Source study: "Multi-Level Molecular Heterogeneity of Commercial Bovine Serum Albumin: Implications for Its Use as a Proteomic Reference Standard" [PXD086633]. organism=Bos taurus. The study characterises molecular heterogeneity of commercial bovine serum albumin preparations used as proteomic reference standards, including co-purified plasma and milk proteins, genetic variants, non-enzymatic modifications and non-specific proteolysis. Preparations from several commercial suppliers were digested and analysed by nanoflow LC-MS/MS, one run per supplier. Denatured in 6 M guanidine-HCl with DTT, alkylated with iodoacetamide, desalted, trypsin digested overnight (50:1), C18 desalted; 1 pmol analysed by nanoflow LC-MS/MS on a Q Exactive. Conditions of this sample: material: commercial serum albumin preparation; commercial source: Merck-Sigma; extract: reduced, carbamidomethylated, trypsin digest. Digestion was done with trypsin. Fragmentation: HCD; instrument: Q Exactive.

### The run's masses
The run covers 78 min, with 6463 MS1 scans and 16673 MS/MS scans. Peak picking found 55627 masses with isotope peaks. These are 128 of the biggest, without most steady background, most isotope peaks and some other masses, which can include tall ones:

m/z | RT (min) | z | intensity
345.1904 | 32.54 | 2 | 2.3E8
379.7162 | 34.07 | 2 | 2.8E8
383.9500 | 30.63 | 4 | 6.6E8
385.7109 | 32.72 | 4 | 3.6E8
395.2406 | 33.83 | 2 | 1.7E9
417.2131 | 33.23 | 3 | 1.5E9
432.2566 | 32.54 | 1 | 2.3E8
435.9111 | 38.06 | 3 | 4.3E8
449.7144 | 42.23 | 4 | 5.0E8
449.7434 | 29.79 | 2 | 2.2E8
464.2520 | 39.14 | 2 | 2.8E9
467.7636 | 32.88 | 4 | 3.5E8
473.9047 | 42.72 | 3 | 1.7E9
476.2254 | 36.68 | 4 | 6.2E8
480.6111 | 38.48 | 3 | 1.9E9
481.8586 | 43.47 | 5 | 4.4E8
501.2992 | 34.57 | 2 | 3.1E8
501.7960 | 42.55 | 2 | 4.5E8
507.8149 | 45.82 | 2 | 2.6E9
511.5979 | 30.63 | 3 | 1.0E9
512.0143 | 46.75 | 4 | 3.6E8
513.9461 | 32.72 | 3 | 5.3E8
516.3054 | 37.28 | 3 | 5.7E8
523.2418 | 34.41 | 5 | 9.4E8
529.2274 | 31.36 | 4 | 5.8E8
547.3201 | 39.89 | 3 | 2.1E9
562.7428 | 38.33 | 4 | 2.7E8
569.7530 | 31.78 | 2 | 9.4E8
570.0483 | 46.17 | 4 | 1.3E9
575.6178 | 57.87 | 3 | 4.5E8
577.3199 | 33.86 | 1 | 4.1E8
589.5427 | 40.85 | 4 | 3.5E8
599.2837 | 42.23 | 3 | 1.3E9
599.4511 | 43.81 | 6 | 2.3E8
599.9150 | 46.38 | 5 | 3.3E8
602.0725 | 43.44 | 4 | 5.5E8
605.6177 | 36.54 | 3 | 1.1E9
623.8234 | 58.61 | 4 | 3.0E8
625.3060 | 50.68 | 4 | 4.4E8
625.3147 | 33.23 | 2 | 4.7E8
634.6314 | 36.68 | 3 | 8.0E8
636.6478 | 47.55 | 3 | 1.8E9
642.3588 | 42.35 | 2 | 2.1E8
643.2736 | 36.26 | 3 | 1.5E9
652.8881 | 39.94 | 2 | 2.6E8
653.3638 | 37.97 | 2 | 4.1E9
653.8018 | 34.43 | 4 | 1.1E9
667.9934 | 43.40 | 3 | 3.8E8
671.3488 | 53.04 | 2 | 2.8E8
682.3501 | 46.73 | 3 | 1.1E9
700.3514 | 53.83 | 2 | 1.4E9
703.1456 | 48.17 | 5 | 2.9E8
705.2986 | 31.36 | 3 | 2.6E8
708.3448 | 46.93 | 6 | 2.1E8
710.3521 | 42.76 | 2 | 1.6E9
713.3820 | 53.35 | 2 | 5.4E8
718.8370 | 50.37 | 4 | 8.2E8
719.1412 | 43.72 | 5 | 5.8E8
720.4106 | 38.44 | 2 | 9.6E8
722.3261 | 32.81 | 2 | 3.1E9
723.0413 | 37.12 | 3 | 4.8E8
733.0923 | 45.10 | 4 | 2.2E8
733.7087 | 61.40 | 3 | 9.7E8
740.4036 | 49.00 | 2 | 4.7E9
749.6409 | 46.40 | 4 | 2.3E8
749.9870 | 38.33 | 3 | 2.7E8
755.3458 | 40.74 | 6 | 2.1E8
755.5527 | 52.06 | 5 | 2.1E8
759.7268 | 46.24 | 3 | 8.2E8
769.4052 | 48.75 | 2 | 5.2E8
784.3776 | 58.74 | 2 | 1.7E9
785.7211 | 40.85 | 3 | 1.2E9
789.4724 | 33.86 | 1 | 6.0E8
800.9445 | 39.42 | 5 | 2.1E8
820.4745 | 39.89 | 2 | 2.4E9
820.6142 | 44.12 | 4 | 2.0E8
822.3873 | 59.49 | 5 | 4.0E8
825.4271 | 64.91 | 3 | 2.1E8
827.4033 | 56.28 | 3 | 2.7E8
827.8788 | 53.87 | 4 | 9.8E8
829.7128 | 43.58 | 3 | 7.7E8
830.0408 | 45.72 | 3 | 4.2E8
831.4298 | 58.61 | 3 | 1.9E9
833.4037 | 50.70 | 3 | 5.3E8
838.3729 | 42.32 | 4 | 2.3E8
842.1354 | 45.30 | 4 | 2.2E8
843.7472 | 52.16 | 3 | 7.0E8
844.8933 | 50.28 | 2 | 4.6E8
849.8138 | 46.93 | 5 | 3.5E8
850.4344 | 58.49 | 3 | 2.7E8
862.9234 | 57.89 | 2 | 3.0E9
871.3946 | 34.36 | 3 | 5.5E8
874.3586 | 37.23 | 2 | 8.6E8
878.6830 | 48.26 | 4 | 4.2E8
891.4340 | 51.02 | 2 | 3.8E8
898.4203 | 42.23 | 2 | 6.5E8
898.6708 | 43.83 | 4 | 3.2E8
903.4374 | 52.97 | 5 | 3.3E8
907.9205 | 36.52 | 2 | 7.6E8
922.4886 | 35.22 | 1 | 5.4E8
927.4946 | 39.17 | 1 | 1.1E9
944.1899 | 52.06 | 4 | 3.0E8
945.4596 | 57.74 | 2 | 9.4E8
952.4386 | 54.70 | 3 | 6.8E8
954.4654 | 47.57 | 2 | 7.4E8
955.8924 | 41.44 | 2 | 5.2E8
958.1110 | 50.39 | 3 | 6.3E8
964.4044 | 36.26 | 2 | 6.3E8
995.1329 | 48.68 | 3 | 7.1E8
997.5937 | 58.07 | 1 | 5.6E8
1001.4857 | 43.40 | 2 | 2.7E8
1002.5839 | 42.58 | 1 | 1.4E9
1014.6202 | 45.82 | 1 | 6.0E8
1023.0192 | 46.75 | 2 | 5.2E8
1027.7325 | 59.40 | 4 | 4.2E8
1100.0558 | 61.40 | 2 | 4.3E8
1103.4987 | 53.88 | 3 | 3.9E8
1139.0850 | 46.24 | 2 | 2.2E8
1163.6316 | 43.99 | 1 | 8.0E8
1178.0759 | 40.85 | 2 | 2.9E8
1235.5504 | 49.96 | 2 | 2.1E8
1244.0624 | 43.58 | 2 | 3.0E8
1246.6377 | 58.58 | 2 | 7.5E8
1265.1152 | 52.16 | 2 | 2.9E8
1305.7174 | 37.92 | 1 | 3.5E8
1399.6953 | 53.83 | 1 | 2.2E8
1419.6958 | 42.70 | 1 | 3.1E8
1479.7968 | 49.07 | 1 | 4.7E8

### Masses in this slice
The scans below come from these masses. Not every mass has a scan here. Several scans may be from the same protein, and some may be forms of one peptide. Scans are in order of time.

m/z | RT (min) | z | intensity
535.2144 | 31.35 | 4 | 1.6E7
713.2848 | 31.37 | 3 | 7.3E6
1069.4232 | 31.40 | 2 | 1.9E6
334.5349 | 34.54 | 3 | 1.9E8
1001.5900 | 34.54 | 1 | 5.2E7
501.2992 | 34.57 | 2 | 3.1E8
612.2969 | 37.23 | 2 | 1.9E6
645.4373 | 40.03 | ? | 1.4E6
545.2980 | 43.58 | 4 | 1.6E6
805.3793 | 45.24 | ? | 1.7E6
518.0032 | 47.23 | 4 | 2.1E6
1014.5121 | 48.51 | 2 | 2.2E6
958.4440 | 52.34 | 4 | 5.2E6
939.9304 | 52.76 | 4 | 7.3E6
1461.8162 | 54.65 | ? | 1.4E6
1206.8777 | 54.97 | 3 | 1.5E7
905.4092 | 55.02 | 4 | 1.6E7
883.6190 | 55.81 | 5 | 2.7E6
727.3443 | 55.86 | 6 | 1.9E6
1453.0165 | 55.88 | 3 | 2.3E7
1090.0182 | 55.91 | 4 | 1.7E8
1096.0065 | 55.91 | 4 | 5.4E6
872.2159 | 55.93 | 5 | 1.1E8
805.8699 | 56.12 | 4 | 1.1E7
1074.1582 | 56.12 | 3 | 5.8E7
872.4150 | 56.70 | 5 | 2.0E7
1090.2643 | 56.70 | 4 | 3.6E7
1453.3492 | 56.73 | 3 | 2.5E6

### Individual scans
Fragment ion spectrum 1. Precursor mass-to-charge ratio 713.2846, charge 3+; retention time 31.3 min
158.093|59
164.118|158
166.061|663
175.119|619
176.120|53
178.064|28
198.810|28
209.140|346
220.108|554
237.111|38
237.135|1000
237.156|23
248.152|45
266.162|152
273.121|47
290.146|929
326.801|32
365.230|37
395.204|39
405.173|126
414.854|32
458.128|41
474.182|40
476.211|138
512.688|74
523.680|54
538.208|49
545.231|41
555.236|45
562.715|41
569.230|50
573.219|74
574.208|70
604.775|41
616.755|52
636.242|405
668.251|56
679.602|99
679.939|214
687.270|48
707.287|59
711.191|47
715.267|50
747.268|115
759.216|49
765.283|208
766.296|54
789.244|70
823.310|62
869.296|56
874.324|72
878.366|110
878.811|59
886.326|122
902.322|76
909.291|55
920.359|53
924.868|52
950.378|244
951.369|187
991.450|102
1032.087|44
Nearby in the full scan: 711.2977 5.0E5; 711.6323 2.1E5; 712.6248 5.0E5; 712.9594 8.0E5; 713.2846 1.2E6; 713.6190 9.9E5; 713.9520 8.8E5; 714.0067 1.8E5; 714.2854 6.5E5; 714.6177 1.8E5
Top candidate: VHKEC[Carbamidomethyl]C[Carbamidomethyl]HGDLLEC[Carbamidomethyl]ADDR, carrying an aluminium ion in place of three protons (+23.958 Da) at an undetermined site (prob. 0.90)
Fragment annotation: 175.119 y1, 290.146 y2, 405.173 y3, 476.211 y4, 636.242 y5, 765.283 y6, 878.366 y7, 991.450 y8, 951.369 y15++, 237.135 b2, 365.230 b3, 574.208 b9++, 158.093 y1-NH3, 273.121 y2-NH3, 747.268 y6-H2O, 545.231 y9-NH3++, 878.811 y14-NH3++, 823.310 b13-NH3++, 209.140 a2, 707.287 precursor-H2O+++, 266.162 int HK, 458.128 int C[Carbamidomethyl]C[Carbamidomethyl]H

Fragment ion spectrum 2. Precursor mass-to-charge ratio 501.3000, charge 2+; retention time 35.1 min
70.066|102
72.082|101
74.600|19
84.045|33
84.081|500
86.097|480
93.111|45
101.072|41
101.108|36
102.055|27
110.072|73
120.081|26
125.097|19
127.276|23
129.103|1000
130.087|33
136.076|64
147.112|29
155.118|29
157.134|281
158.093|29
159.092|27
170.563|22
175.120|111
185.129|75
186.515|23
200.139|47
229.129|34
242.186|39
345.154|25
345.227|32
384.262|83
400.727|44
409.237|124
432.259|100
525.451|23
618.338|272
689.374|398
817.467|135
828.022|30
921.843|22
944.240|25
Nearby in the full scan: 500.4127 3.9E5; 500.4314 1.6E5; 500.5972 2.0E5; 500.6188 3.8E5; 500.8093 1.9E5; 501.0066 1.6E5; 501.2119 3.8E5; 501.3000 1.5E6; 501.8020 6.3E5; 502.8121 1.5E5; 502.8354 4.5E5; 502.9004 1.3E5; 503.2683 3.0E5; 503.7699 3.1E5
Top candidate: ALKAWSVAR (prob. 0.99)
Fragment annotation: 175.120 y1, 345.227 y3, 432.259 y4, 618.338 y5, 689.374 y6, 817.467 y7, 409.237 y7++, 185.129 b2, 384.262 b4, 158.093 y1-NH3, 229.129 y2-NH3, 400.727 y7-NH3++, 157.134 a2, 200.139 int KA, 242.186 int LK, 345.154 int AWS, 72.082 Imm-V, 84.081 Imm-K-NH3, 86.097 Imm-L/I, 101.108 Imm-K, 159.092 Imm-W

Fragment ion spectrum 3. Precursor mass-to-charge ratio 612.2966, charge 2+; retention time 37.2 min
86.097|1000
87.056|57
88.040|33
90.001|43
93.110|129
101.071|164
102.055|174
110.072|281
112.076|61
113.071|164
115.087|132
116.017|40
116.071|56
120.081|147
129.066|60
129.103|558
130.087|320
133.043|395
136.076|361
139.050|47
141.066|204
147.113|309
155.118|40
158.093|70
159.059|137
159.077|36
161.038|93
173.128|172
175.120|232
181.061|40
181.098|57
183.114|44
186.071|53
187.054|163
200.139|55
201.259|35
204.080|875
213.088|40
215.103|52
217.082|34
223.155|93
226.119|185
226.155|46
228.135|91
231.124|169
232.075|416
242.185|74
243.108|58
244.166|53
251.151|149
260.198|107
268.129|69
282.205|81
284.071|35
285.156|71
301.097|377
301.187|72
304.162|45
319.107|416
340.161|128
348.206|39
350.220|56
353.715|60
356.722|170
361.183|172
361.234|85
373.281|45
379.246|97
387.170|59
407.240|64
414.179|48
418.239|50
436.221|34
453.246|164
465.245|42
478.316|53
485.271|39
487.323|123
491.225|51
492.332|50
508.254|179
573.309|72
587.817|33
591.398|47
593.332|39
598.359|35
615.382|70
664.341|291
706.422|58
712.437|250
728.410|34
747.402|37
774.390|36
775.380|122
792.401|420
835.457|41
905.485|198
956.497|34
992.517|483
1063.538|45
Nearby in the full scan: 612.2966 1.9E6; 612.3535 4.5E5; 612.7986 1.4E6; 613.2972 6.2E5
Top candidate: C[Carbamidomethyl]ASIQK[Formyl]FGER (prob. 0.45) or C[Carbamidomethyl]ASLQK[Formyl]FGER (prob. 0.45)
These differ only by I and L, which have the same mass.
Fragment annotation for the leading candidate: 175.120 y1, 304.162 y2, 361.183 y3, 508.254 y4, 664.341 y5, 792.401 y6, 905.485 y7, 453.246 y7++, 992.517 y8, 232.075 b2, 319.107 b3, 158.093 y1-NH3, 491.225 y4-NH3, 774.390 y6-H2O, 775.380 y6-NH3, 301.097 b3-H2O, 414.179 b4-H2O, 133.043 a1, 204.080 a2, 141.066 int AS-H2O, 159.077 int AS, 285.156 int QK[Formyl], 485.271 int SIQK[Formyl], 86.097 Imm-L/I, 101.071 Imm-Q, 102.055 Imm-E, 120.081 Imm-F

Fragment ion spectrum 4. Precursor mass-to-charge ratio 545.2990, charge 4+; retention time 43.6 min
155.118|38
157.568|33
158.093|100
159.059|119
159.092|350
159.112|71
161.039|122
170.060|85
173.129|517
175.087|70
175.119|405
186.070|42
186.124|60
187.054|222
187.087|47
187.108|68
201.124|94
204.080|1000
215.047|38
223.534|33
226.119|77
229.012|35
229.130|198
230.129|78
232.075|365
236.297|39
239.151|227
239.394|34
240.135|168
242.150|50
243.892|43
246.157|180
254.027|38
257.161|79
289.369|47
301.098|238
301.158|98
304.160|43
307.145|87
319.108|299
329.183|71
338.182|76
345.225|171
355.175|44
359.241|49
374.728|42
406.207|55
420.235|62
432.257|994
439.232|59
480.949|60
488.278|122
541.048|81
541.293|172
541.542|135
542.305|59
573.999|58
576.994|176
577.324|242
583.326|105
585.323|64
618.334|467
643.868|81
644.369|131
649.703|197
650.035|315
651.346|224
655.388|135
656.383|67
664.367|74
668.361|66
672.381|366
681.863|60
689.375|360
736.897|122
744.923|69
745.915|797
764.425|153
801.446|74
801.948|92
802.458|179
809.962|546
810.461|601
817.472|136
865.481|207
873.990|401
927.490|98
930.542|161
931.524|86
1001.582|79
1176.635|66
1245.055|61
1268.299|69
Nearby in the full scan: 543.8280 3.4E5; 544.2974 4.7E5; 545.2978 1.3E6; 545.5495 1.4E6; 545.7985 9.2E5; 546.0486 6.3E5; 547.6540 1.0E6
Relative to scan 2, the neutral mass is about 1176.58 Da heavier. The peaks in common include that scan's y1, y3, y4, y5, y6 and y7.
Top candidate: C[Carbamidomethyl]ASIQKFGERALKAWSVAR (prob. 0.99)
Fragment annotation: 175.119 y1, 246.157 y2, 345.225 y3, 432.257 y4, 618.334 y5, 689.375 y6, 817.472 y7, 1001.582 y9, 643.868 y11++, 672.381 y12++, 745.915 y13++, 809.962 y14++, 873.990 y15++, 649.703 y17+++, 232.075 b2, 319.108 b3, 158.093 y1-NH3, 229.130 y2-NH3, 301.158 y5-NH3++, 801.446 y14-NH3++, 865.481 y15-NH3++, 301.098 b3-H2O, 204.080 a2, 159.112 int SV-CO, 173.129 int SI-CO, 187.108 int SV, 201.124 int SI, 242.150 int IQ, 257.161 int QK, 329.183 int SIQ, 159.092 Imm-W, 650.035 y17+++ iso1, 801.948 y14-NH3++ iso1, 810.461 y14++ iso1

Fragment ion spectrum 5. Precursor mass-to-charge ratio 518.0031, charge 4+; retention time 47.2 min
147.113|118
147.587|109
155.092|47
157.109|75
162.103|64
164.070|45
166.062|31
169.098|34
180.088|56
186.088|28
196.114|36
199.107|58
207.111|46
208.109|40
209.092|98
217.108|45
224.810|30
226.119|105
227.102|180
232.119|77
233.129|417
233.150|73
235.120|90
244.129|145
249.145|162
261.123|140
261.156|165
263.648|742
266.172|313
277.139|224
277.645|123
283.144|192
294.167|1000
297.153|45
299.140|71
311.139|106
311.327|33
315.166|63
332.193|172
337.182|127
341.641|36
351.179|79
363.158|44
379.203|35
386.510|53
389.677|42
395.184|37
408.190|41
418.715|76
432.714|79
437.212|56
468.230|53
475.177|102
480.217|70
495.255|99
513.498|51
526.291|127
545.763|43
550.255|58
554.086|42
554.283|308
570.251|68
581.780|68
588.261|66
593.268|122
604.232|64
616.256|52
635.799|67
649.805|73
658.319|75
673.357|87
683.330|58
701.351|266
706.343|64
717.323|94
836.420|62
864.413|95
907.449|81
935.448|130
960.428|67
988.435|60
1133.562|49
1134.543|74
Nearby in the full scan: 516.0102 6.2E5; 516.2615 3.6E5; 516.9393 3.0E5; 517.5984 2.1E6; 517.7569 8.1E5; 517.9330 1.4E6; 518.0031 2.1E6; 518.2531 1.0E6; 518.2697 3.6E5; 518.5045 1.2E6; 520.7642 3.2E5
Top candidate: RHPYFYAPELLYYANK, carrying an aluminium ion in place of three protons (+23.958 Da) at an undetermined site (prob. 0.90)
Fragment annotation: 147.113 y1, 261.156 y2, 332.193 y3, 495.255 y4, 658.319 y5, 1134.543 y9, 294.167 b2, 147.587 b2++, 196.114 b3++, 554.283 b4, 277.645 b4++, 701.351 b5, 351.179 b5++, 864.413 b6, 432.714 b6++, 935.448 b7, 468.230 b7++, 706.343 b11++, 244.129 y2-NH3, 315.166 y3-NH3, 277.139 b2-NH3, 266.172 a2, 526.291 a4, 673.357 a5, 836.420 a6, 513.498 precursor-H2O++++, 169.098 int AP, 186.088 int AN, 233.129 int PY-CO, 235.120 int HP, 261.123 int PY, 283.144 int YF-CO, 311.139 int YF, 408.190 int PYF

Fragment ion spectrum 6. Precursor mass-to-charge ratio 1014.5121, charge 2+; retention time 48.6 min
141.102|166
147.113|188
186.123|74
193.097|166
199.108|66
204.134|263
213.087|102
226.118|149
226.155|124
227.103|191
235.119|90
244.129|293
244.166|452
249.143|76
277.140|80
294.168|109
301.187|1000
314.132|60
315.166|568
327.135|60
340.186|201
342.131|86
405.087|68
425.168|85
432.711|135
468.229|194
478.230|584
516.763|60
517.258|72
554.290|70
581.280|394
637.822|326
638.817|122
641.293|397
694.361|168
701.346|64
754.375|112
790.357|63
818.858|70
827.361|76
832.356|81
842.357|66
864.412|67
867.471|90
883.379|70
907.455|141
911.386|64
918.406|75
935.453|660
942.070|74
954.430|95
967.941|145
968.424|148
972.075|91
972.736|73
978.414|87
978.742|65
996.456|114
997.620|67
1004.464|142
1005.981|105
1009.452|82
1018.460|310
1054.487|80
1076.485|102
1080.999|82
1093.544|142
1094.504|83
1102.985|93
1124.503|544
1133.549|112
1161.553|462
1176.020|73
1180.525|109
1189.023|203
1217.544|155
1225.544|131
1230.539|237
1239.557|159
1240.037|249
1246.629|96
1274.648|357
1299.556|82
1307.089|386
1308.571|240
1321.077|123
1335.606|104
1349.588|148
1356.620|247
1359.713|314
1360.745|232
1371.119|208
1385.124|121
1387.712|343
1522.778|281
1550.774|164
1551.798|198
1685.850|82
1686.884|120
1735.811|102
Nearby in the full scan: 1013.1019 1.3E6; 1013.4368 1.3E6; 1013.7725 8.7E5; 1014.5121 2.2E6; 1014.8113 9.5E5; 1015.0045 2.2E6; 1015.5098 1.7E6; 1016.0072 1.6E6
Against scan 5, this peptide measures about 40.97 Da lighter. Shared peaks include scan 5's b2, b4, b5, b6, b7 and y1. Moved by the same mass: scan 5's y9 to 1093.544.
Top candidate: RHPYFYAPELLYYAN[Ammonia-loss]K (prob. 0.75)
Fragment annotation: 147.113 y1, 244.129 y2, 315.166 y3, 478.230 y4, 641.293 y5, 754.375 y6, 867.471 y7, 1093.544 y9, 294.168 b2, 554.290 b4, 701.346 b5, 864.412 b6, 935.453 b7, 516.763 b8++, 1161.553 b9, 581.280 b9++, 1274.648 b10, 637.822 b10++, 1387.712 b11, 694.361 b11++, 1550.774 b12, 226.118 y2-H2O, 227.103 y2-NH3, 277.140 b2-NH3, 907.455 a7, 1133.549 a9, 1359.713 a11, 1522.778 a12, 1005.981 precursor-NH3++, 340.186 int PEL

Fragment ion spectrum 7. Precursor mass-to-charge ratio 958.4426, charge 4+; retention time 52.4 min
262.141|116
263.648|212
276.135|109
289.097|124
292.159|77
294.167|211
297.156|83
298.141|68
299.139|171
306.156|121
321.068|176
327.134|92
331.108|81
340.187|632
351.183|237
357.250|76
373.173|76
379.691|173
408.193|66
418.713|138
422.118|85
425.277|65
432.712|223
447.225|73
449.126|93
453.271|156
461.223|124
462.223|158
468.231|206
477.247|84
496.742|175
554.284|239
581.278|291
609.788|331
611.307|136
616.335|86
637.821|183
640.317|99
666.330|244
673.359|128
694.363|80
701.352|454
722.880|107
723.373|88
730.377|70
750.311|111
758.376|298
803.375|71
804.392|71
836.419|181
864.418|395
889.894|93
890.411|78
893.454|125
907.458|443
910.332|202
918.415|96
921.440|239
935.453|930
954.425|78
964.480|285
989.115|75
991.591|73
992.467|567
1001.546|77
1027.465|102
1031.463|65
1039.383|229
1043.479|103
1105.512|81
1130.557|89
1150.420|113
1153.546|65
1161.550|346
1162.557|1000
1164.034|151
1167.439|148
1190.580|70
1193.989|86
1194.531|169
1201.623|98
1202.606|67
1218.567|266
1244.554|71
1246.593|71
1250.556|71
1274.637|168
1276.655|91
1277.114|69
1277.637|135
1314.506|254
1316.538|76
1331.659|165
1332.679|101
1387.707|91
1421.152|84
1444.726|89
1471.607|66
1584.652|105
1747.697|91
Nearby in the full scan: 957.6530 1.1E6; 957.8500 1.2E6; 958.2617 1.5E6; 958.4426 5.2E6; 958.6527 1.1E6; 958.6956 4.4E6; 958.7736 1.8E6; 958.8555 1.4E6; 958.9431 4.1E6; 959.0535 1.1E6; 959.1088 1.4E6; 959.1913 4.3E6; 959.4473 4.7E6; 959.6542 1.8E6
Top candidate: RHPYFYAPE[Carbamidomethyl]LLYYANKYNGVFQEC[Carbamidomethyl]C[Carbamidomethyl]QAEDK (prob. 0.45) or RH[Carbamidomethyl]PYFYAPELLYYANKYNGVFQEC[Carbamidomethyl]C[Carbamidomethyl]QAEDK (prob. 0.05)
The site of the modification is ambiguous.
Fragment annotation for the leading candidate: 262.141 y2, 462.223 y4, 750.311 y6, 910.332 y7, 1039.383 y8, 1167.439 y9, 1314.506 y10, 1584.652 y13, 1747.697 y14, 1193.989 y19++, 1250.556 y20++, 294.167 b2, 554.284 b4, 701.352 b5, 351.183 b5++, 864.418 b6, 432.712 b6++, 935.453 b7, 468.231 b7++, 1218.567 b9, 609.788 b9++, 1331.659 b10, 666.330 b10++, 1444.726 b11, 722.880 b11++, 804.392 b12++, 921.440 b14++, 1332.679 b21++, 373.173 y3-H2O, 1150.420 y9-NH3, 918.415 b7-NH3, 673.359 a5, 836.419 a6, 907.458 a7, 1190.580 a9, 408.193 int PYF, 449.126 int C[Carbamidomethyl]C[Carbamidomethyl]Q, 477.247 int YANK

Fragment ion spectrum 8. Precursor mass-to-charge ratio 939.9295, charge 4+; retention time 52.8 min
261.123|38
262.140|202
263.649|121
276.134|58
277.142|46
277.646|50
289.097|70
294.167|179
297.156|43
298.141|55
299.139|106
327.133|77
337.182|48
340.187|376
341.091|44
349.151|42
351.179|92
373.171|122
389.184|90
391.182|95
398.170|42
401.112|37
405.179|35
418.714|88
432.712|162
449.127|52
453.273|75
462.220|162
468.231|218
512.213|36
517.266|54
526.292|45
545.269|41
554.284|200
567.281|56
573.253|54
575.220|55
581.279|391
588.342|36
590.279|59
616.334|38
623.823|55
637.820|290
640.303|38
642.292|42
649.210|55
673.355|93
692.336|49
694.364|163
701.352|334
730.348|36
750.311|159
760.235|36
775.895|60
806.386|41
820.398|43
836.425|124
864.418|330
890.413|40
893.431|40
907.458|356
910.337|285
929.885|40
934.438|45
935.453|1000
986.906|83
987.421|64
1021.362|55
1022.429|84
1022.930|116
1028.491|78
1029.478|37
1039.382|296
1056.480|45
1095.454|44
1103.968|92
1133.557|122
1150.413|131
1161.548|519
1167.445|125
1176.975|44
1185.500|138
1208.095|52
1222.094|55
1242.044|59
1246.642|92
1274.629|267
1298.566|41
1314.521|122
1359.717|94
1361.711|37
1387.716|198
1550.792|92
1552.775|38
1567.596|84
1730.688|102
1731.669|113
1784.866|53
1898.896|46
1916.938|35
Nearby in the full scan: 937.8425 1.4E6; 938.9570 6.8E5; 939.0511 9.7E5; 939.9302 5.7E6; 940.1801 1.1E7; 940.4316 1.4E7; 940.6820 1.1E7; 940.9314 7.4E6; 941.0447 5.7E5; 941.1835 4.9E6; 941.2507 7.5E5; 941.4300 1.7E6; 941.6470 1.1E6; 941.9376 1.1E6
Relative to scan 5, this peptide measures about 1687.71 Da heavier. Recurring here: that scan's b4, b4++, b5, b5++, b6, b6++, b7 and b7++.
Top candidate: RHPYFYAPELLYYANKYN[Ammonia-loss]GVFQEC[Carbamidomethyl]C[Carbamidomethyl]QAEDK (prob. 0.65)
Fragment annotation: 262.140 y2, 391.182 y3, 462.220 y4, 590.279 y5, 750.311 y6, 910.337 y7, 1039.382 y8, 1167.445 y9, 1314.521 y10, 1567.596 y13, 1730.688 y14, 929.885 y15++, 986.906 y16++, 1022.429 y17++, 1103.968 y18++, 1185.500 y19++, 1242.044 y20++, 1298.566 y21++, 294.167 b2, 554.284 b4, 277.646 b4++, 701.352 b5, 351.179 b5++, 864.418 b6, 432.712 b6++, 935.453 b7, 468.231 b7++, 1161.548 b9, 581.279 b9++, 1274.629 b10, 637.820 b10++, 1387.716 b11, 694.364 b11++, 1550.792 b12, 775.895 b12++, 1784.866 b14, 1222.094 b20++, 1056.480 b25+++, 373.171 y3-H2O, 573.253 y5-NH3, 1021.362 y8-H2O, 1150.413 y9-NH3, 575.220 y9-H2O++, 1095.454 y18-NH3++, 1176.975 y19-NH3++, 277.142 b2-NH3, 526.292 a4, 673.355 a5, 836.425 a6, 907.458 a7, 1133.557 a9, 1246.642 a10, 1359.717 a11, 261.123 int PY, 276.134 int FQ, 289.097 int C[Carbamidomethyl]Q, 298.141 int APE, 299.139 int YY-CO, 327.133 int YY, 340.187 int PEL, 349.151 int YAN, 389.184 int KYN[Ammonia-loss], 398.170 int YYA, 405.179 int FQE, 449.127 int C[Carbamidomethyl]C[Carbamidomethyl]Q, 453.273 int PELL, 512.213 int YYAN, 616.334 int PELLY, 642.292 int PYFYA, 1022.930 y17++ iso1

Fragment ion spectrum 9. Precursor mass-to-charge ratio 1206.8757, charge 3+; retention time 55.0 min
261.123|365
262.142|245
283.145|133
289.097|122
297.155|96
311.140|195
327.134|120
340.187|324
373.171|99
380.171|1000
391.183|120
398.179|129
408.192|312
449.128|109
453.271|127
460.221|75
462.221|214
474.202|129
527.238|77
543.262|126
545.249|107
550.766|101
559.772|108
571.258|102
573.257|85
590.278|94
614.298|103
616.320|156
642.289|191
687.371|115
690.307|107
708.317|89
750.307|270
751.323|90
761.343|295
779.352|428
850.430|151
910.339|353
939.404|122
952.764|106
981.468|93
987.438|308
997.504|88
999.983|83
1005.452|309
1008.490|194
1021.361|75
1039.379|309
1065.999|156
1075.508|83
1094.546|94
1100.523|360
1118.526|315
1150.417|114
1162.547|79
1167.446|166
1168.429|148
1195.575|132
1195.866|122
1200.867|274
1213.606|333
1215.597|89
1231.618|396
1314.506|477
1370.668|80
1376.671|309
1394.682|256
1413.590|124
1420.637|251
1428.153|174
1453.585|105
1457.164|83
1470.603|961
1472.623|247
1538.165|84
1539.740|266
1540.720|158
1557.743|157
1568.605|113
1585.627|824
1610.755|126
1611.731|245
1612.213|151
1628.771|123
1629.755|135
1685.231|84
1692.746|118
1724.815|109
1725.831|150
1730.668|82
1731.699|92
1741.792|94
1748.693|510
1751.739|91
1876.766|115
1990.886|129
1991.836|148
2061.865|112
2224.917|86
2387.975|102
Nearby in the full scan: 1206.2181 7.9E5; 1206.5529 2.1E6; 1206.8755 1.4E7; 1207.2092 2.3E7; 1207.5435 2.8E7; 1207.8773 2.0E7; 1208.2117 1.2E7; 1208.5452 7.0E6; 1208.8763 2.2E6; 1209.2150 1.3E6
Top candidate: HPYFYAPELLYYANKYN[Deamidated]GVFQEC[Carbamidomethyl]C[Carbamidomethyl]QAEDK (prob. 0.99)
Fragment annotation: 262.142 y2, 391.183 y3, 462.221 y4, 590.278 y5, 750.307 y6, 910.339 y7, 1039.379 y8, 1167.446 y9, 1314.506 y10, 1413.590 y11, 1470.603 y12, 1585.627 y13, 1748.693 y14, 1876.766 y15, 2061.865 y17, 2224.917 y18, 2387.975 y19, 1420.637 y23++, 1692.746 y27++, 398.179 b3, 545.249 b4, 708.317 b5, 779.352 b6, 1005.452 b8, 1118.526 b9, 559.772 b9++, 1231.618 b10, 616.320 b10++, 1394.682 b11, 1557.743 b12, 1628.771 b13, 373.171 y3-H2O, 573.257 y5-NH3, 1021.361 y8-H2O, 1150.417 y9-NH3, 1453.585 y12-NH3, 1568.605 y13-NH3, 1730.668 y14-H2O, 380.171 b3-H2O, 527.238 b4-H2O, 690.307 b5-H2O, 761.343 b6-H2O, 987.438 b8-H2O, 1100.523 b9-H2O, 550.766 b9-H2O++, 1213.606 b10-H2O, 1376.671 b11-H2O, 1539.740 b12-H2O, 1610.755 b13-H2O, 1724.815 b14-H2O, 1008.490 b16-H2O++, 1065.999 b17-H2O++, 1200.867 precursor-H2O+++, 261.123 int PY, 283.145 int YF-CO, 289.097 int C[Carbamidomethyl]Q, 311.140 int YF, 327.134 int YY, 340.187 int PEL, 408.192 int PYF, 449.128 int C[Carbamidomethyl]C[Carbamidomethyl]Q, 453.271 int PELL, 474.202 int YFY, 571.258 int PYFY, 642.289 int PYFYA, 1725.831 b14-H2O iso1

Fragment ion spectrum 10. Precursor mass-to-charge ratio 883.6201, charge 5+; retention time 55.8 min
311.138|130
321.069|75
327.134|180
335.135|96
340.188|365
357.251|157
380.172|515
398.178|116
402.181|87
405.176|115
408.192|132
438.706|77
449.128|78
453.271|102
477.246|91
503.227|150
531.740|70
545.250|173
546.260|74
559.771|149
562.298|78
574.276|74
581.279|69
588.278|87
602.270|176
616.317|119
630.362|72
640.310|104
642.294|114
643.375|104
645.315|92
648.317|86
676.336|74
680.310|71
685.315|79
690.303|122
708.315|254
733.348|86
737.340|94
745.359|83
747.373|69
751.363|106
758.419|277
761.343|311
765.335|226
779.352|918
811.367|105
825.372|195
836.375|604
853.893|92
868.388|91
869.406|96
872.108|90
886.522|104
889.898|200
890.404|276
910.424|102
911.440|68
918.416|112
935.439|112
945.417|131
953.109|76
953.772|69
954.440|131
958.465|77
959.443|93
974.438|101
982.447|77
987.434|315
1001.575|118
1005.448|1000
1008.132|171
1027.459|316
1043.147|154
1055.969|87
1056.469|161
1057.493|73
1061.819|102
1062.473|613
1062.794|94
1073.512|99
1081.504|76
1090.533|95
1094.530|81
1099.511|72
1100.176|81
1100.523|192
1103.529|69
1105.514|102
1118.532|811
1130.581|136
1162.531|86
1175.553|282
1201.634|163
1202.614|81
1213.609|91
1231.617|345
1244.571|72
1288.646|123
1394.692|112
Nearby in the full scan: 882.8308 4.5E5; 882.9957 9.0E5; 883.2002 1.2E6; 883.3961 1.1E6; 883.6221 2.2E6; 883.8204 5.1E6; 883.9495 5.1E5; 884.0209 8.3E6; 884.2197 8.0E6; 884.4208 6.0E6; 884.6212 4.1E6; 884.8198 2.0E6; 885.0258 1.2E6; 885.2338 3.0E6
Relative to scan 9, this peptide measures about 795.46 Da heavier. The peaks in common include that scan's b5, b6, b8, b9, b9++, b10, b10++ and b11.
Top candidate: HPYFYAPELLYYANK[Carbamidomethyl]YNGVFQEC[Carbamidomethyl]C[Carbamidomethyl]QAEDKGAC[Carbamidomethyl]LLPK (prob. 0.65)
Fragment annotation: 357.251 y3, 630.362 y5, 758.419 y7, 886.522 y8, 1130.581 y10, 1201.634 y11, 745.359 y13++, 825.372 y14++, 889.898 y15++, 1027.459 y17++, 685.315 y17+++, 1105.514 y19++, 737.340 y19+++, 1162.531 y20++, 953.109 y24+++, 1061.819 y26+++, 1099.511 y27+++, 398.178 b3, 545.250 b4, 708.315 b5, 779.352 b6, 438.706 b7++, 1005.448 b8, 503.227 b8++, 1118.532 b9, 559.771 b9++, 1231.617 b10, 616.317 b10++, 1394.692 b11, 945.417 y16-NH3++, 380.172 b3-H2O, 690.303 b5-H2O, 761.343 b6-H2O, 987.434 b8-H2O, 1100.523 b9-H2O, 1213.609 b10-H2O, 1090.533 a9, 311.138 int YF, 321.069 int C[Carbamidomethyl]C[Carbamidomethyl], 327.134 int YY, 335.135 int YNG, 340.188 int PEL, 402.181 int GAC[Carbamidomethyl]L, 405.176 int FQE, 408.192 int PYF, 449.128 int C[Carbamidomethyl]C[Carbamidomethyl]Q, 453.271 int PELL, 642.294 int PYFYA, 890.404 y15++ iso1

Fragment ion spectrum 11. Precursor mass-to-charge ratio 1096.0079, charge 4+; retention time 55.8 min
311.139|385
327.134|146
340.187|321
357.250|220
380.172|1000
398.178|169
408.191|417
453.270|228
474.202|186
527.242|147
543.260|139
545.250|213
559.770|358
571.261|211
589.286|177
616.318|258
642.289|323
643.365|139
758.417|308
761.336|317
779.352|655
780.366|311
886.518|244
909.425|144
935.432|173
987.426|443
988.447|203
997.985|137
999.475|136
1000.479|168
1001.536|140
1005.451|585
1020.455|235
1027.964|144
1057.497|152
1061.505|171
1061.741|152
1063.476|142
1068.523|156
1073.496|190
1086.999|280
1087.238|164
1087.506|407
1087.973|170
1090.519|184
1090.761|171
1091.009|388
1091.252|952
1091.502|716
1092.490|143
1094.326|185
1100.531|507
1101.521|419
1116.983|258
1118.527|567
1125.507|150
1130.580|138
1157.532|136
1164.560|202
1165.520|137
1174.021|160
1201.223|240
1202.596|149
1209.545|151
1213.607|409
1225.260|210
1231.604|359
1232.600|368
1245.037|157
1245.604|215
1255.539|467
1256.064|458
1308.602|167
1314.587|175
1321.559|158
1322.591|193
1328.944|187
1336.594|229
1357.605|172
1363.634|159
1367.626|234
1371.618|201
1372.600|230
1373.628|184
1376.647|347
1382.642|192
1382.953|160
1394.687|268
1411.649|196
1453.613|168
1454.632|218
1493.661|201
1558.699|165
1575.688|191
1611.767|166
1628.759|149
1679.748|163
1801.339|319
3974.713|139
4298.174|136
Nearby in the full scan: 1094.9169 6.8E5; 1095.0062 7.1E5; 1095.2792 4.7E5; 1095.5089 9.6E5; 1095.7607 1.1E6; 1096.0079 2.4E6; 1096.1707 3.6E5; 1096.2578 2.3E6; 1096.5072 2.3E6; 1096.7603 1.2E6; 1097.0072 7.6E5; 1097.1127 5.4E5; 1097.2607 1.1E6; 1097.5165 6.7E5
Top candidate: HPYFYAPELLYYANKYNGVFQEC[Carbamidomethyl]C[Carbamidomethyl]QAEDKGAC[Carbamidomethyl]LLPK, carrying an aluminium ion in place of three protons (+23.958 Da) at an undetermined site (prob. 0.40)
Fragment annotation: 357.250 y3, 758.417 y7, 886.518 y8, 1001.536 y9, 1130.580 y10, 1575.688 y26++, 1382.953 y34+++, 398.178 b3, 545.250 b4, 779.352 b6, 1005.451 b8, 1118.527 b9, 559.770 b9++, 1231.604 b10, 616.318 b10++, 1394.687 b11, 1628.759 b13, 1165.520 y20-H2O++, 1679.748 y28-H2O++, 380.172 b3-H2O, 527.242 b4-H2O, 761.336 b6-H2O, 987.426 b8-H2O, 1100.531 b9-H2O, 1213.607 b10-H2O, 1376.647 b11-H2O, 1357.605 b22-H2O++, 1091.502 precursor-H2O++++, 340.187 int PEL, 408.191 int PYF, 453.270 int PELL, 474.202 int YFY, 642.289 int PYFYA, 1232.600 b10 iso1

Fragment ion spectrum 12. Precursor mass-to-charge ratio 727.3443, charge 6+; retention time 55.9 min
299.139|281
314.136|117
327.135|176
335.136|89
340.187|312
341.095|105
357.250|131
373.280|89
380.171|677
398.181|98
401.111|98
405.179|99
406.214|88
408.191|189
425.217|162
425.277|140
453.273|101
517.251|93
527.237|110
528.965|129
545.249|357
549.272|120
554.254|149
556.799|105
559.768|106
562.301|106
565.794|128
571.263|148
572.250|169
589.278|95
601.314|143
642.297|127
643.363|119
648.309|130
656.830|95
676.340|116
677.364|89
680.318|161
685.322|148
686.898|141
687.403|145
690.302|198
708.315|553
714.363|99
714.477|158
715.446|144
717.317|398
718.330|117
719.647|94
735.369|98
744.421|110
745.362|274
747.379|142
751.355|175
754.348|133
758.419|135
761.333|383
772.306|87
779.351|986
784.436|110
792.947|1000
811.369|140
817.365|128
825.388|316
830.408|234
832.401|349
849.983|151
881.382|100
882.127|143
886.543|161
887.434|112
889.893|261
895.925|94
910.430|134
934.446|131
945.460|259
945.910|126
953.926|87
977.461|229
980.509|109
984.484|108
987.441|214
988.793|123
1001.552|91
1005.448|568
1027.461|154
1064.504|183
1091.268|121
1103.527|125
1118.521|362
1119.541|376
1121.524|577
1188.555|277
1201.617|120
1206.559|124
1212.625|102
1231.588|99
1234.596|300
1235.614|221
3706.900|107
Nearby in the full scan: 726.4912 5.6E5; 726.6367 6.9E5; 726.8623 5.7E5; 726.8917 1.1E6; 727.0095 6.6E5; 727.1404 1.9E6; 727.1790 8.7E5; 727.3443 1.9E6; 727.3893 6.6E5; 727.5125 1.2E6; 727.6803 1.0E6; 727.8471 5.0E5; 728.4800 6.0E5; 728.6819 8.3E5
Top candidate: HPYFYAPELLYYANKYN[Deamidated]GVFQEC[Carbamidomethyl]C[Carbamidomethyl]QAEDKGAC[Carbamidomethyl]LLPK with an M+1 precursor (prob. 0.65) or HPYFYAPELLYYAN[Deamidated]KYNGVFQEC[Carbamidomethyl]C[Carbamidomethyl]QAEDKGAC[Carbamidomethyl]LLPK with an M+1 precursor (prob. 0.15) or HPYFYAPELLYYANKYNGVFQEC[Carbamidomethyl]C[Carbamidomethyl]QAEDKGAC[Carbamidomethyl]LLPK with an M+2 precursor (prob. 0.10)
The extra dalton could be deamidation or an isotope peak.
Fragment annotation for the leading candidate: 357.250 y3, 758.419 y7, 1001.552 y9, 565.794 y10++, 1201.617 y11, 601.314 y11++, 745.362 y13++, 825.388 y14++, 889.893 y15++, 953.926 y16++, 1027.461 y17++, 685.322 y17+++, 718.330 y18+++, 934.446 y24+++, 988.793 y25+++, 398.181 b3, 545.249 b4, 708.315 b5, 779.351 b6, 1005.448 b8, 1118.521 b9, 559.768 b9++, 1103.527 b18++, 556.799 y10-H2O++, 656.830 y12-NH3++, 881.382 y15-NH3++, 380.171 b3-H2O, 527.237 b4-H2O, 690.302 b5-H2O, 761.333 b6-H2O, 987.441 b8-H2O, 680.318 a5, 751.355 a6, 340.187 int PEL, 405.179 int FQE, 408.191 int PYF, 453.273 int PELL, 642.297 int PYFYA

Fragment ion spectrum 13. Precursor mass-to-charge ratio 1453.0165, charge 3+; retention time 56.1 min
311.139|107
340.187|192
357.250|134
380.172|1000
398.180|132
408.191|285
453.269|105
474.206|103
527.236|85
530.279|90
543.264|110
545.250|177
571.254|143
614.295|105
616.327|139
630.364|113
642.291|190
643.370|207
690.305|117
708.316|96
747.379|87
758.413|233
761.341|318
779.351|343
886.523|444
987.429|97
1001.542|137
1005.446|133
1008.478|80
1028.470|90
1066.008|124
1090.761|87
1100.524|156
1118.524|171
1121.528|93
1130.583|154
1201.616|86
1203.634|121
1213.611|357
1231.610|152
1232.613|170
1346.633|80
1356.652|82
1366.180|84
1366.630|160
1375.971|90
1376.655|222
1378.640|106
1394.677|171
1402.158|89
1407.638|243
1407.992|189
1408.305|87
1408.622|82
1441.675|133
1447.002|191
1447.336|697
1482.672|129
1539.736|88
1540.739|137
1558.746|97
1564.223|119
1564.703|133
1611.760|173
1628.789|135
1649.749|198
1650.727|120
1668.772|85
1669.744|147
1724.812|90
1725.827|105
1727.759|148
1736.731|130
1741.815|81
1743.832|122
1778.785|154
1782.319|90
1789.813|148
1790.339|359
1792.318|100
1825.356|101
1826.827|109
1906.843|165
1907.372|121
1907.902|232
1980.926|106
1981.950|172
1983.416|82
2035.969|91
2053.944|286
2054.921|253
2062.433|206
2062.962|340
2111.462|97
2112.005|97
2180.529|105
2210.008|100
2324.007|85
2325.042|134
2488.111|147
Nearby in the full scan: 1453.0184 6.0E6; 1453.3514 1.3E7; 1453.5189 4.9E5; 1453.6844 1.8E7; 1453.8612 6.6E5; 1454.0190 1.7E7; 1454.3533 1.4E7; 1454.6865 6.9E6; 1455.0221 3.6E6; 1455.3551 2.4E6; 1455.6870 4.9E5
Relative to scan 9, this peptide measures about 738.42 Da heavier. Recurring here: that scan's b4, b5, b6, b8, b9, b10, b11 and b13. Shifted by that mass, divided by the ion's charge: scan 9's y13 to 2324.007 (y20 here), y23++ to 1789.813 (y30++ here).
Top candidate: HPYFYAPELLYYANKYNGVFQEC[Carbamidomethyl]C[Carbamidomethyl]QAEDKGAC[Carbamidomethyl]LLPK (prob. 0.99)
Fragment annotation: 357.250 y3, 630.364 y5, 758.413 y7, 886.523 y8, 1001.542 y9, 1130.583 y10, 1201.616 y11, 1649.749 y14, 1778.785 y15, 1906.843 y16, 2053.944 y17, 2210.008 y19, 2324.007 y20, 1789.813 y30++, 1825.356 y31++, 398.180 b3, 545.250 b4, 708.316 b5, 779.351 b6, 1005.446 b8, 1118.524 b9, 1231.610 b10, 1394.677 b11, 1628.789 b13, 1611.760 y27-NH3++, 380.172 b3-H2O, 527.236 b4-H2O, 690.305 b5-H2O, 761.341 b6-H2O, 987.429 b8-H2O, 1100.524 b9-H2O, 1213.611 b10-H2O, 1376.655 b11-H2O, 1539.736 b12-H2O, 1724.812 b14-H2O, 1008.478 b16-H2O++, 1066.008 b17-NH3++, 1669.744 b27-H2O++, 1727.759 b28-NH3++, 1447.002 precursor-H2O+++, 1447.336 precursor-NH3+++, 311.139 int YF, 340.187 int PEL, 408.191 int PYF, 453.269 int PELL, 474.206 int YFY, 571.254 int PYFY, 642.291 int PYFYA, 1232.613 b10 iso1, 1540.739 b12-H2O iso1, 1725.827 b14-H2O iso1

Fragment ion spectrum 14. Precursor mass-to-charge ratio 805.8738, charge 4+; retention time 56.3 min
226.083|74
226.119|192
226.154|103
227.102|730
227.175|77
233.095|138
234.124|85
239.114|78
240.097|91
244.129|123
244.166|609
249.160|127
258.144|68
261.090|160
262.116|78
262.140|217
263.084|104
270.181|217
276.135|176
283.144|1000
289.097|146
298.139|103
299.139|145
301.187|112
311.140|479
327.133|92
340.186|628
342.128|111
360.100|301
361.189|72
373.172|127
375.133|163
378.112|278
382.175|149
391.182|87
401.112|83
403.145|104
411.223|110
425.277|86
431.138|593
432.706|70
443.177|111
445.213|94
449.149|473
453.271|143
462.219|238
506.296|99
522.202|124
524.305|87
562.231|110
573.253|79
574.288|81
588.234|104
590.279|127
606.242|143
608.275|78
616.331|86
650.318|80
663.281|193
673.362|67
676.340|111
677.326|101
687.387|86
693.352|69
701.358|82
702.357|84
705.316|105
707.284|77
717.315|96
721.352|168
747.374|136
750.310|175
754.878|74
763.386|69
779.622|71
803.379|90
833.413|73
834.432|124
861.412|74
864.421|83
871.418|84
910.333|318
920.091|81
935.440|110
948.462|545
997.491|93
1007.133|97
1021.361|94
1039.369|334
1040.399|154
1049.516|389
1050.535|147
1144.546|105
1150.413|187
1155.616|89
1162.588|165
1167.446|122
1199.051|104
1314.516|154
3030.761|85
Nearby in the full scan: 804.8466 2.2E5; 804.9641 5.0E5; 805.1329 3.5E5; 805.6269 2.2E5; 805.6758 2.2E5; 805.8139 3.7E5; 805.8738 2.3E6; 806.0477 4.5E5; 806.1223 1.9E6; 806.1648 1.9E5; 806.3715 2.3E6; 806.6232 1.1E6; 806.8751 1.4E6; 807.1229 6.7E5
Compared with scan 9, this peptide measures about 398.14 Da lighter. Shared peaks include that scan's y3, y4, y5, y6, y7, y8, y9 and y10.
Top candidate: FYAPELLYYANKYNGVFQEC[Carbamidomethyl]C[Carbamidomethyl]QAEDK (prob. 0.99)
Fragment annotation: 262.140 y2, 391.182 y3, 462.219 y4, 590.279 y5, 750.310 y6, 910.333 y7, 1039.369 y8, 1167.446 y9, 1314.516 y10, 707.284 y11++, 311.140 b2, 382.175 b3, 608.275 b5, 721.352 b6, 834.432 b7, 997.491 b8, 244.129 y2-H2O, 373.172 y3-H2O, 573.253 y5-NH3, 1021.361 y8-H2O, 1150.413 y9-NH3, 283.144 a2, 298.139 int APE, 340.186 int PEL, 411.223 int APEL, 453.271 int PELL, 616.331 int PELLY

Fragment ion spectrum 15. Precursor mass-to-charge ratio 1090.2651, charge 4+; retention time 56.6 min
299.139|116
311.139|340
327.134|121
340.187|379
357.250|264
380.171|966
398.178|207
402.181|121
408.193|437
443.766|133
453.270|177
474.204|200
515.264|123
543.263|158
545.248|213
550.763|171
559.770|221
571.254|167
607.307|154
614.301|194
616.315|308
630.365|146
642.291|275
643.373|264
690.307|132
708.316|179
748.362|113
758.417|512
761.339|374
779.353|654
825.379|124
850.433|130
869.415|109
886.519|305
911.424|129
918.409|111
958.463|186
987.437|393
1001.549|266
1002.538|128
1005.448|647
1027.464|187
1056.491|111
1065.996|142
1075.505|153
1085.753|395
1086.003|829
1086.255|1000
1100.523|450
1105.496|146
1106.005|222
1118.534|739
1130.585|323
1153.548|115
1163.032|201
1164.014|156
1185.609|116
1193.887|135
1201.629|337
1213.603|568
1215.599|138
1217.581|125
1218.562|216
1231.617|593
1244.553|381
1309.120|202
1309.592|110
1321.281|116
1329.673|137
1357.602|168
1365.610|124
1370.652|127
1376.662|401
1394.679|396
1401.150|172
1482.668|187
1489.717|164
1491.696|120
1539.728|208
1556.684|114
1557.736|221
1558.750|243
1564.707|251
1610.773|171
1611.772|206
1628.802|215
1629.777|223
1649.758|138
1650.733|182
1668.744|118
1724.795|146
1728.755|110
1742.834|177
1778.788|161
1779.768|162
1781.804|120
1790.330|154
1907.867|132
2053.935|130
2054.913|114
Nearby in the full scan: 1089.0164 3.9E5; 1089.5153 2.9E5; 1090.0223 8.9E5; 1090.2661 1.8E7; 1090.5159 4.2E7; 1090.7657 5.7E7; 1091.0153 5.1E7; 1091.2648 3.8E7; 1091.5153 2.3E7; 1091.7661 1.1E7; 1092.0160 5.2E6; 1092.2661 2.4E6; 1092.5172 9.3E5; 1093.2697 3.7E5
Compared with scan 13, this peptide measures about 1.00 Da heavier. The peaks in common include scan 13's y7, y8, y9, y10, y11, y14, y15 and y17. Shifted by that mass, divided by the ion's charge: scan 13's y30++ to 1790.330.
Top candidate: HPYFYAPELLYYANKYN[Deamidated]GVFQEC[Carbamidomethyl]C[Carbamidomethyl]QAEDKGAC[Carbamidomethyl]LLPK (prob. 0.95)
Fragment annotation: 357.250 y3, 630.365 y5, 758.417 y7, 886.519 y8, 443.766 y8++, 1001.549 y9, 1130.585 y10, 1201.629 y11, 1329.673 y12, 1489.717 y13, 1649.758 y14, 825.379 y14++, 1778.788 y15, 2053.935 y17, 1027.464 y17++, 1105.496 y19++, 1163.032 y20++, 1244.553 y21++, 1365.610 y23++, 1401.150 y24++, 1482.668 y25++, 1790.330 y30++, 1193.887 y30+++, 1217.581 y31+++, 398.178 b3, 545.248 b4, 708.316 b5, 779.353 b6, 1005.448 b8, 1118.534 b9, 559.770 b9++, 1231.617 b10, 616.315 b10++, 1394.679 b11, 1557.736 b12, 1628.802 b13, 1742.834 b14, 1668.744 y28-NH3++, 1781.804 y30-NH3++, 380.171 b3-H2O, 690.307 b5-H2O, 761.339 b6-H2O, 987.437 b8-H2O, 1100.523 b9-H2O, 550.763 b9-H2O++, 1213.603 b10-H2O, 607.307 b10-H2O++, 1376.662 b11-H2O, 1539.728 b12-H2O, 1610.773 b13-H2O, 1724.795 b14-H2O, 1065.996 b17-H2O++, 1085.753 precursor-H2O++++, 1086.003 precursor-NH3++++, 299.139 int YY-CO, 311.139 int YF, 327.134 int YY, 340.187 int PEL, 402.181 int GAC[Carbamidomethyl]L, 408.193 int PYF, 453.270 int PELL, 474.204 int YFY, 571.254 int PYFY, 642.291 int PYFYA, 1086.255 precursor-NH3++++ iso1, 1106.005 y19++ iso1, 1558.750 b12 iso1, 1611.772 b13-H2O iso1

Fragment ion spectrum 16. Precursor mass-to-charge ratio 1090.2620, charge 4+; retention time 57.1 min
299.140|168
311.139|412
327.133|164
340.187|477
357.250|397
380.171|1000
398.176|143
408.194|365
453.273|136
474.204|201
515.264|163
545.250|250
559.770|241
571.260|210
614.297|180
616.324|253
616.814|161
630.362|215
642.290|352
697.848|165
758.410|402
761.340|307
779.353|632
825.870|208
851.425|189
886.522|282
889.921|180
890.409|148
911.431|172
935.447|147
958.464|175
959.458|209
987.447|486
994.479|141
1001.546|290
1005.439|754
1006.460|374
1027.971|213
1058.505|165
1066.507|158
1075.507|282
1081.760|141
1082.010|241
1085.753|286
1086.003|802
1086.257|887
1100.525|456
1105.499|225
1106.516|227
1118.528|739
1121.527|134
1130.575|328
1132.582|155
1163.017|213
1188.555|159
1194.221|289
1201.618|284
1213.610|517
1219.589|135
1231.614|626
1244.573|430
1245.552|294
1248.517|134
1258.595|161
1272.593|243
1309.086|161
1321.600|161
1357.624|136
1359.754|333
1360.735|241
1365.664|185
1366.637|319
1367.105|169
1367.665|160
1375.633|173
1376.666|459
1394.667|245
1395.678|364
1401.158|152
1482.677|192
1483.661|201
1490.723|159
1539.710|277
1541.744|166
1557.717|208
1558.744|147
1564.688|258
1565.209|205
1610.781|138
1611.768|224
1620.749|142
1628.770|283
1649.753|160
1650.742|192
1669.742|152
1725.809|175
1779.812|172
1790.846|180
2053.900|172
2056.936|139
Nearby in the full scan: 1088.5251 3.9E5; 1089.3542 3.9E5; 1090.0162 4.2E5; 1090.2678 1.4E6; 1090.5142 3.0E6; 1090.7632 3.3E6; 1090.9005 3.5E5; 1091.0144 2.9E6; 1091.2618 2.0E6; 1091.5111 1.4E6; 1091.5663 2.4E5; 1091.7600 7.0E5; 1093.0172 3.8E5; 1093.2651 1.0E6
The same precursor as scan 15 and at about the same time. Recurring here: scan 15's y11, y14, y17, y19++, y20++, y21++, y24++ and y25++.
Top candidate: HPYFYAPELLYYANKYN[Deamidated]GVFQEC[Carbamidomethyl]C[Carbamidomethyl]QAEDKGAC[Carbamidomethyl]LLPK (prob. 0.60) or HPYFYAPELLYYANKYNGVFQEC[Carbamidomethyl]C[Carbamidomethyl]Q[Deamidated]AEDKGAC[Carbamidomethyl]LLPK (prob. 0.35)
The site of the modification is ambiguous.
Fragment annotation for the leading candidate: 357.250 y3, 630.362 y5, 758.410 y7, 886.522 y8, 1001.546 y9, 1130.575 y10, 1201.618 y11, 1649.753 y14, 2053.900 y17, 1105.499 y19++, 1163.017 y20++, 1244.573 y21++, 1401.158 y24++, 1482.677 y25++, 1620.749 y27++, 398.176 b3, 545.250 b4, 779.353 b6, 1005.439 b8, 1118.528 b9, 559.770 b9++, 1231.614 b10, 1394.667 b11, 697.848 b11++, 1557.717 b12, 1628.770 b13, 1611.768 y27-H2O++, 380.171 b3-H2O, 761.340 b6-H2O, 987.447 b8-H2O, 1100.525 b9-H2O, 1213.610 b10-H2O, 1376.666 b11-H2O, 1539.710 b12-H2O, 1610.781 b13-H2O, 1725.809 b14-NH3, 1066.507 b17-NH3++, 1085.753 precursor-H2O++++, 1086.003 precursor-NH3++++, 299.140 int YY-CO, 311.139 int YF, 327.133 int YY, 340.187 int PEL, 408.194 int PYF, 453.273 int PELL, 474.204 int YFY, 642.290 int PYFYA, 1086.257 precursor-NH3++++ iso1, 1395.678 b11 iso1

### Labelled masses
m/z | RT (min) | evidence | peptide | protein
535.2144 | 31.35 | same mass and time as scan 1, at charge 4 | VHKEC[Carbamidomethyl]C[Carbamidomethyl]HGDLLEC[Carbamidomethyl]ADDR + an aluminium ion in place of three protons (+23.958 Da) (site open) | ALB
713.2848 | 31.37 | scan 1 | VHKEC[Carbamidomethyl]C[Carbamidomethyl]HGDLLEC[Carbamidomethyl]ADDR and an aluminium ion in place of three protons (+23.958 Da), position not fixed by the fragments | ALB
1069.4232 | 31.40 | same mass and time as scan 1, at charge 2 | VHKEC[Carbamidomethyl]C[Carbamidomethyl]HGDLLEC[Carbamidomethyl]ADDR with an aluminium ion in place of three protons (+23.958 Da); the site is not settled | ALB
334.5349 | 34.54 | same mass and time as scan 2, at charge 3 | ALKAWSVAR | ALB
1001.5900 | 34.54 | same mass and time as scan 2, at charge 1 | ALKAWSVAR | ALB
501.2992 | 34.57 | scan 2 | ALKAWSVAR | ALB
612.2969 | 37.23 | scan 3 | C[Carbamidomethyl]ASIQK[Formyl]FGER (I or L uncertain) | ALB
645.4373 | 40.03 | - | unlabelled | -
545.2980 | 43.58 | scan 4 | C[Carbamidomethyl]ASIQKFGERALKAWSVAR | ALB
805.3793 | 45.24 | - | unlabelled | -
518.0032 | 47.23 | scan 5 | RHPYFYAPELLYYANK, carrying an aluminium ion in place of three protons (+23.958 Da) at an undetermined site | ALB
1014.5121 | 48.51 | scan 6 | RHPYFYAPELLYYAN[Ammonia-loss]K (uncertain) | ALB, if the peptide is right
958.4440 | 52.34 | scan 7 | RHPYFYAPE[Carbamidomethyl]LLYYANKYNGVFQEC[Carbamidomethyl]C[Carbamidomethyl]QAEDK (only a guess) | ALB, if the peptide is right
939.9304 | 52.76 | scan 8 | RHPYFYAPELLYYANKYN[Ammonia-loss]GVFQEC[Carbamidomethyl]C[Carbamidomethyl]QAEDK (uncertain) | ALB, if the peptide is right
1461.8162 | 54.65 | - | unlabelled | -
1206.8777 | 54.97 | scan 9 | HPYFYAPELLYYANKYN[Deamidated]GVFQEC[Carbamidomethyl]C[Carbamidomethyl]QAEDK | ALB
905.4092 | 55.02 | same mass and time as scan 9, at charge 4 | HPYFYAPELLYYANKYN[Deamidated]GVFQEC[Carbamidomethyl]C[Carbamidomethyl]QAEDK | ALB
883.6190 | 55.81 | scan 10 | HPYFYAPELLYYANK[Carbamidomethyl]YNGVFQEC[Carbamidomethyl]C[Carbamidomethyl]QAEDKGAC[Carbamidomethyl]LLPK (uncertain) | ALB, if the peptide is right
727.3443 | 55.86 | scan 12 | HPYFYAPELLYYANKYN[Deamidated]GVFQEC[Carbamidomethyl]C[Carbamidomethyl]QAEDKGAC[Carbamidomethyl]LLPK with an M+1 precursor (uncertain) | ALB
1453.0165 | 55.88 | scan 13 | HPYFYAPELLYYANKYNGVFQEC[Carbamidomethyl]C[Carbamidomethyl]QAEDKGAC[Carbamidomethyl]LLPK | ALB
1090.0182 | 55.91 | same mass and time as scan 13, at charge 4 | HPYFYAPELLYYANKYNGVFQEC[Carbamidomethyl]C[Carbamidomethyl]QAEDKGAC[Carbamidomethyl]LLPK | ALB
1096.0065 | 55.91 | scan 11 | HPYFYAPELLYYANKYNGVFQEC[Carbamidomethyl]C[Carbamidomethyl]QAEDKGAC[Carbamidomethyl]LLPK with an aluminium ion in place of three protons (+23.958 Da); the site is not settled (only a guess) | ALB, if the peptide is right
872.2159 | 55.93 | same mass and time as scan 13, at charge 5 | HPYFYAPELLYYANKYNGVFQEC[Carbamidomethyl]C[Carbamidomethyl]QAEDKGAC[Carbamidomethyl]LLPK | ALB
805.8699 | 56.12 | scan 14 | FYAPELLYYANKYNGVFQEC[Carbamidomethyl]C[Carbamidomethyl]QAEDK | ALB
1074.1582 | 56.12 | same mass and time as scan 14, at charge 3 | FYAPELLYYANKYNGVFQEC[Carbamidomethyl]C[Carbamidomethyl]QAEDK | ALB
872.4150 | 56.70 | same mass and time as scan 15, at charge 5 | HPYFYAPELLYYANKYN[Deamidated]GVFQEC[Carbamidomethyl]C[Carbamidomethyl]QAEDKGAC[Carbamidomethyl]LLPK | ALB
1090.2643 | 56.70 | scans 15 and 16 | HPYFYAPELLYYANKYN[Deamidated]GVFQEC[Carbamidomethyl]C[Carbamidomethyl]QAEDKGAC[Carbamidomethyl]LLPK | ALB
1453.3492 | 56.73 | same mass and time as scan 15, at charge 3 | HPYFYAPELLYYANKYN[Deamidated]GVFQEC[Carbamidomethyl]C[Carbamidomethyl]QAEDKGAC[Carbamidomethyl]LLPK | ALB

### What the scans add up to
- Scans 1, 2, 3, 4, 5, 9, 12, 13, 14, 15 and 16: 8 peptides of Albumin (ALB, P02769). These scans cover residues 168-204, 223-241 and 264-280 of its 607 residues. Scans 6, 7, 8, 10 and 11 may belong here too.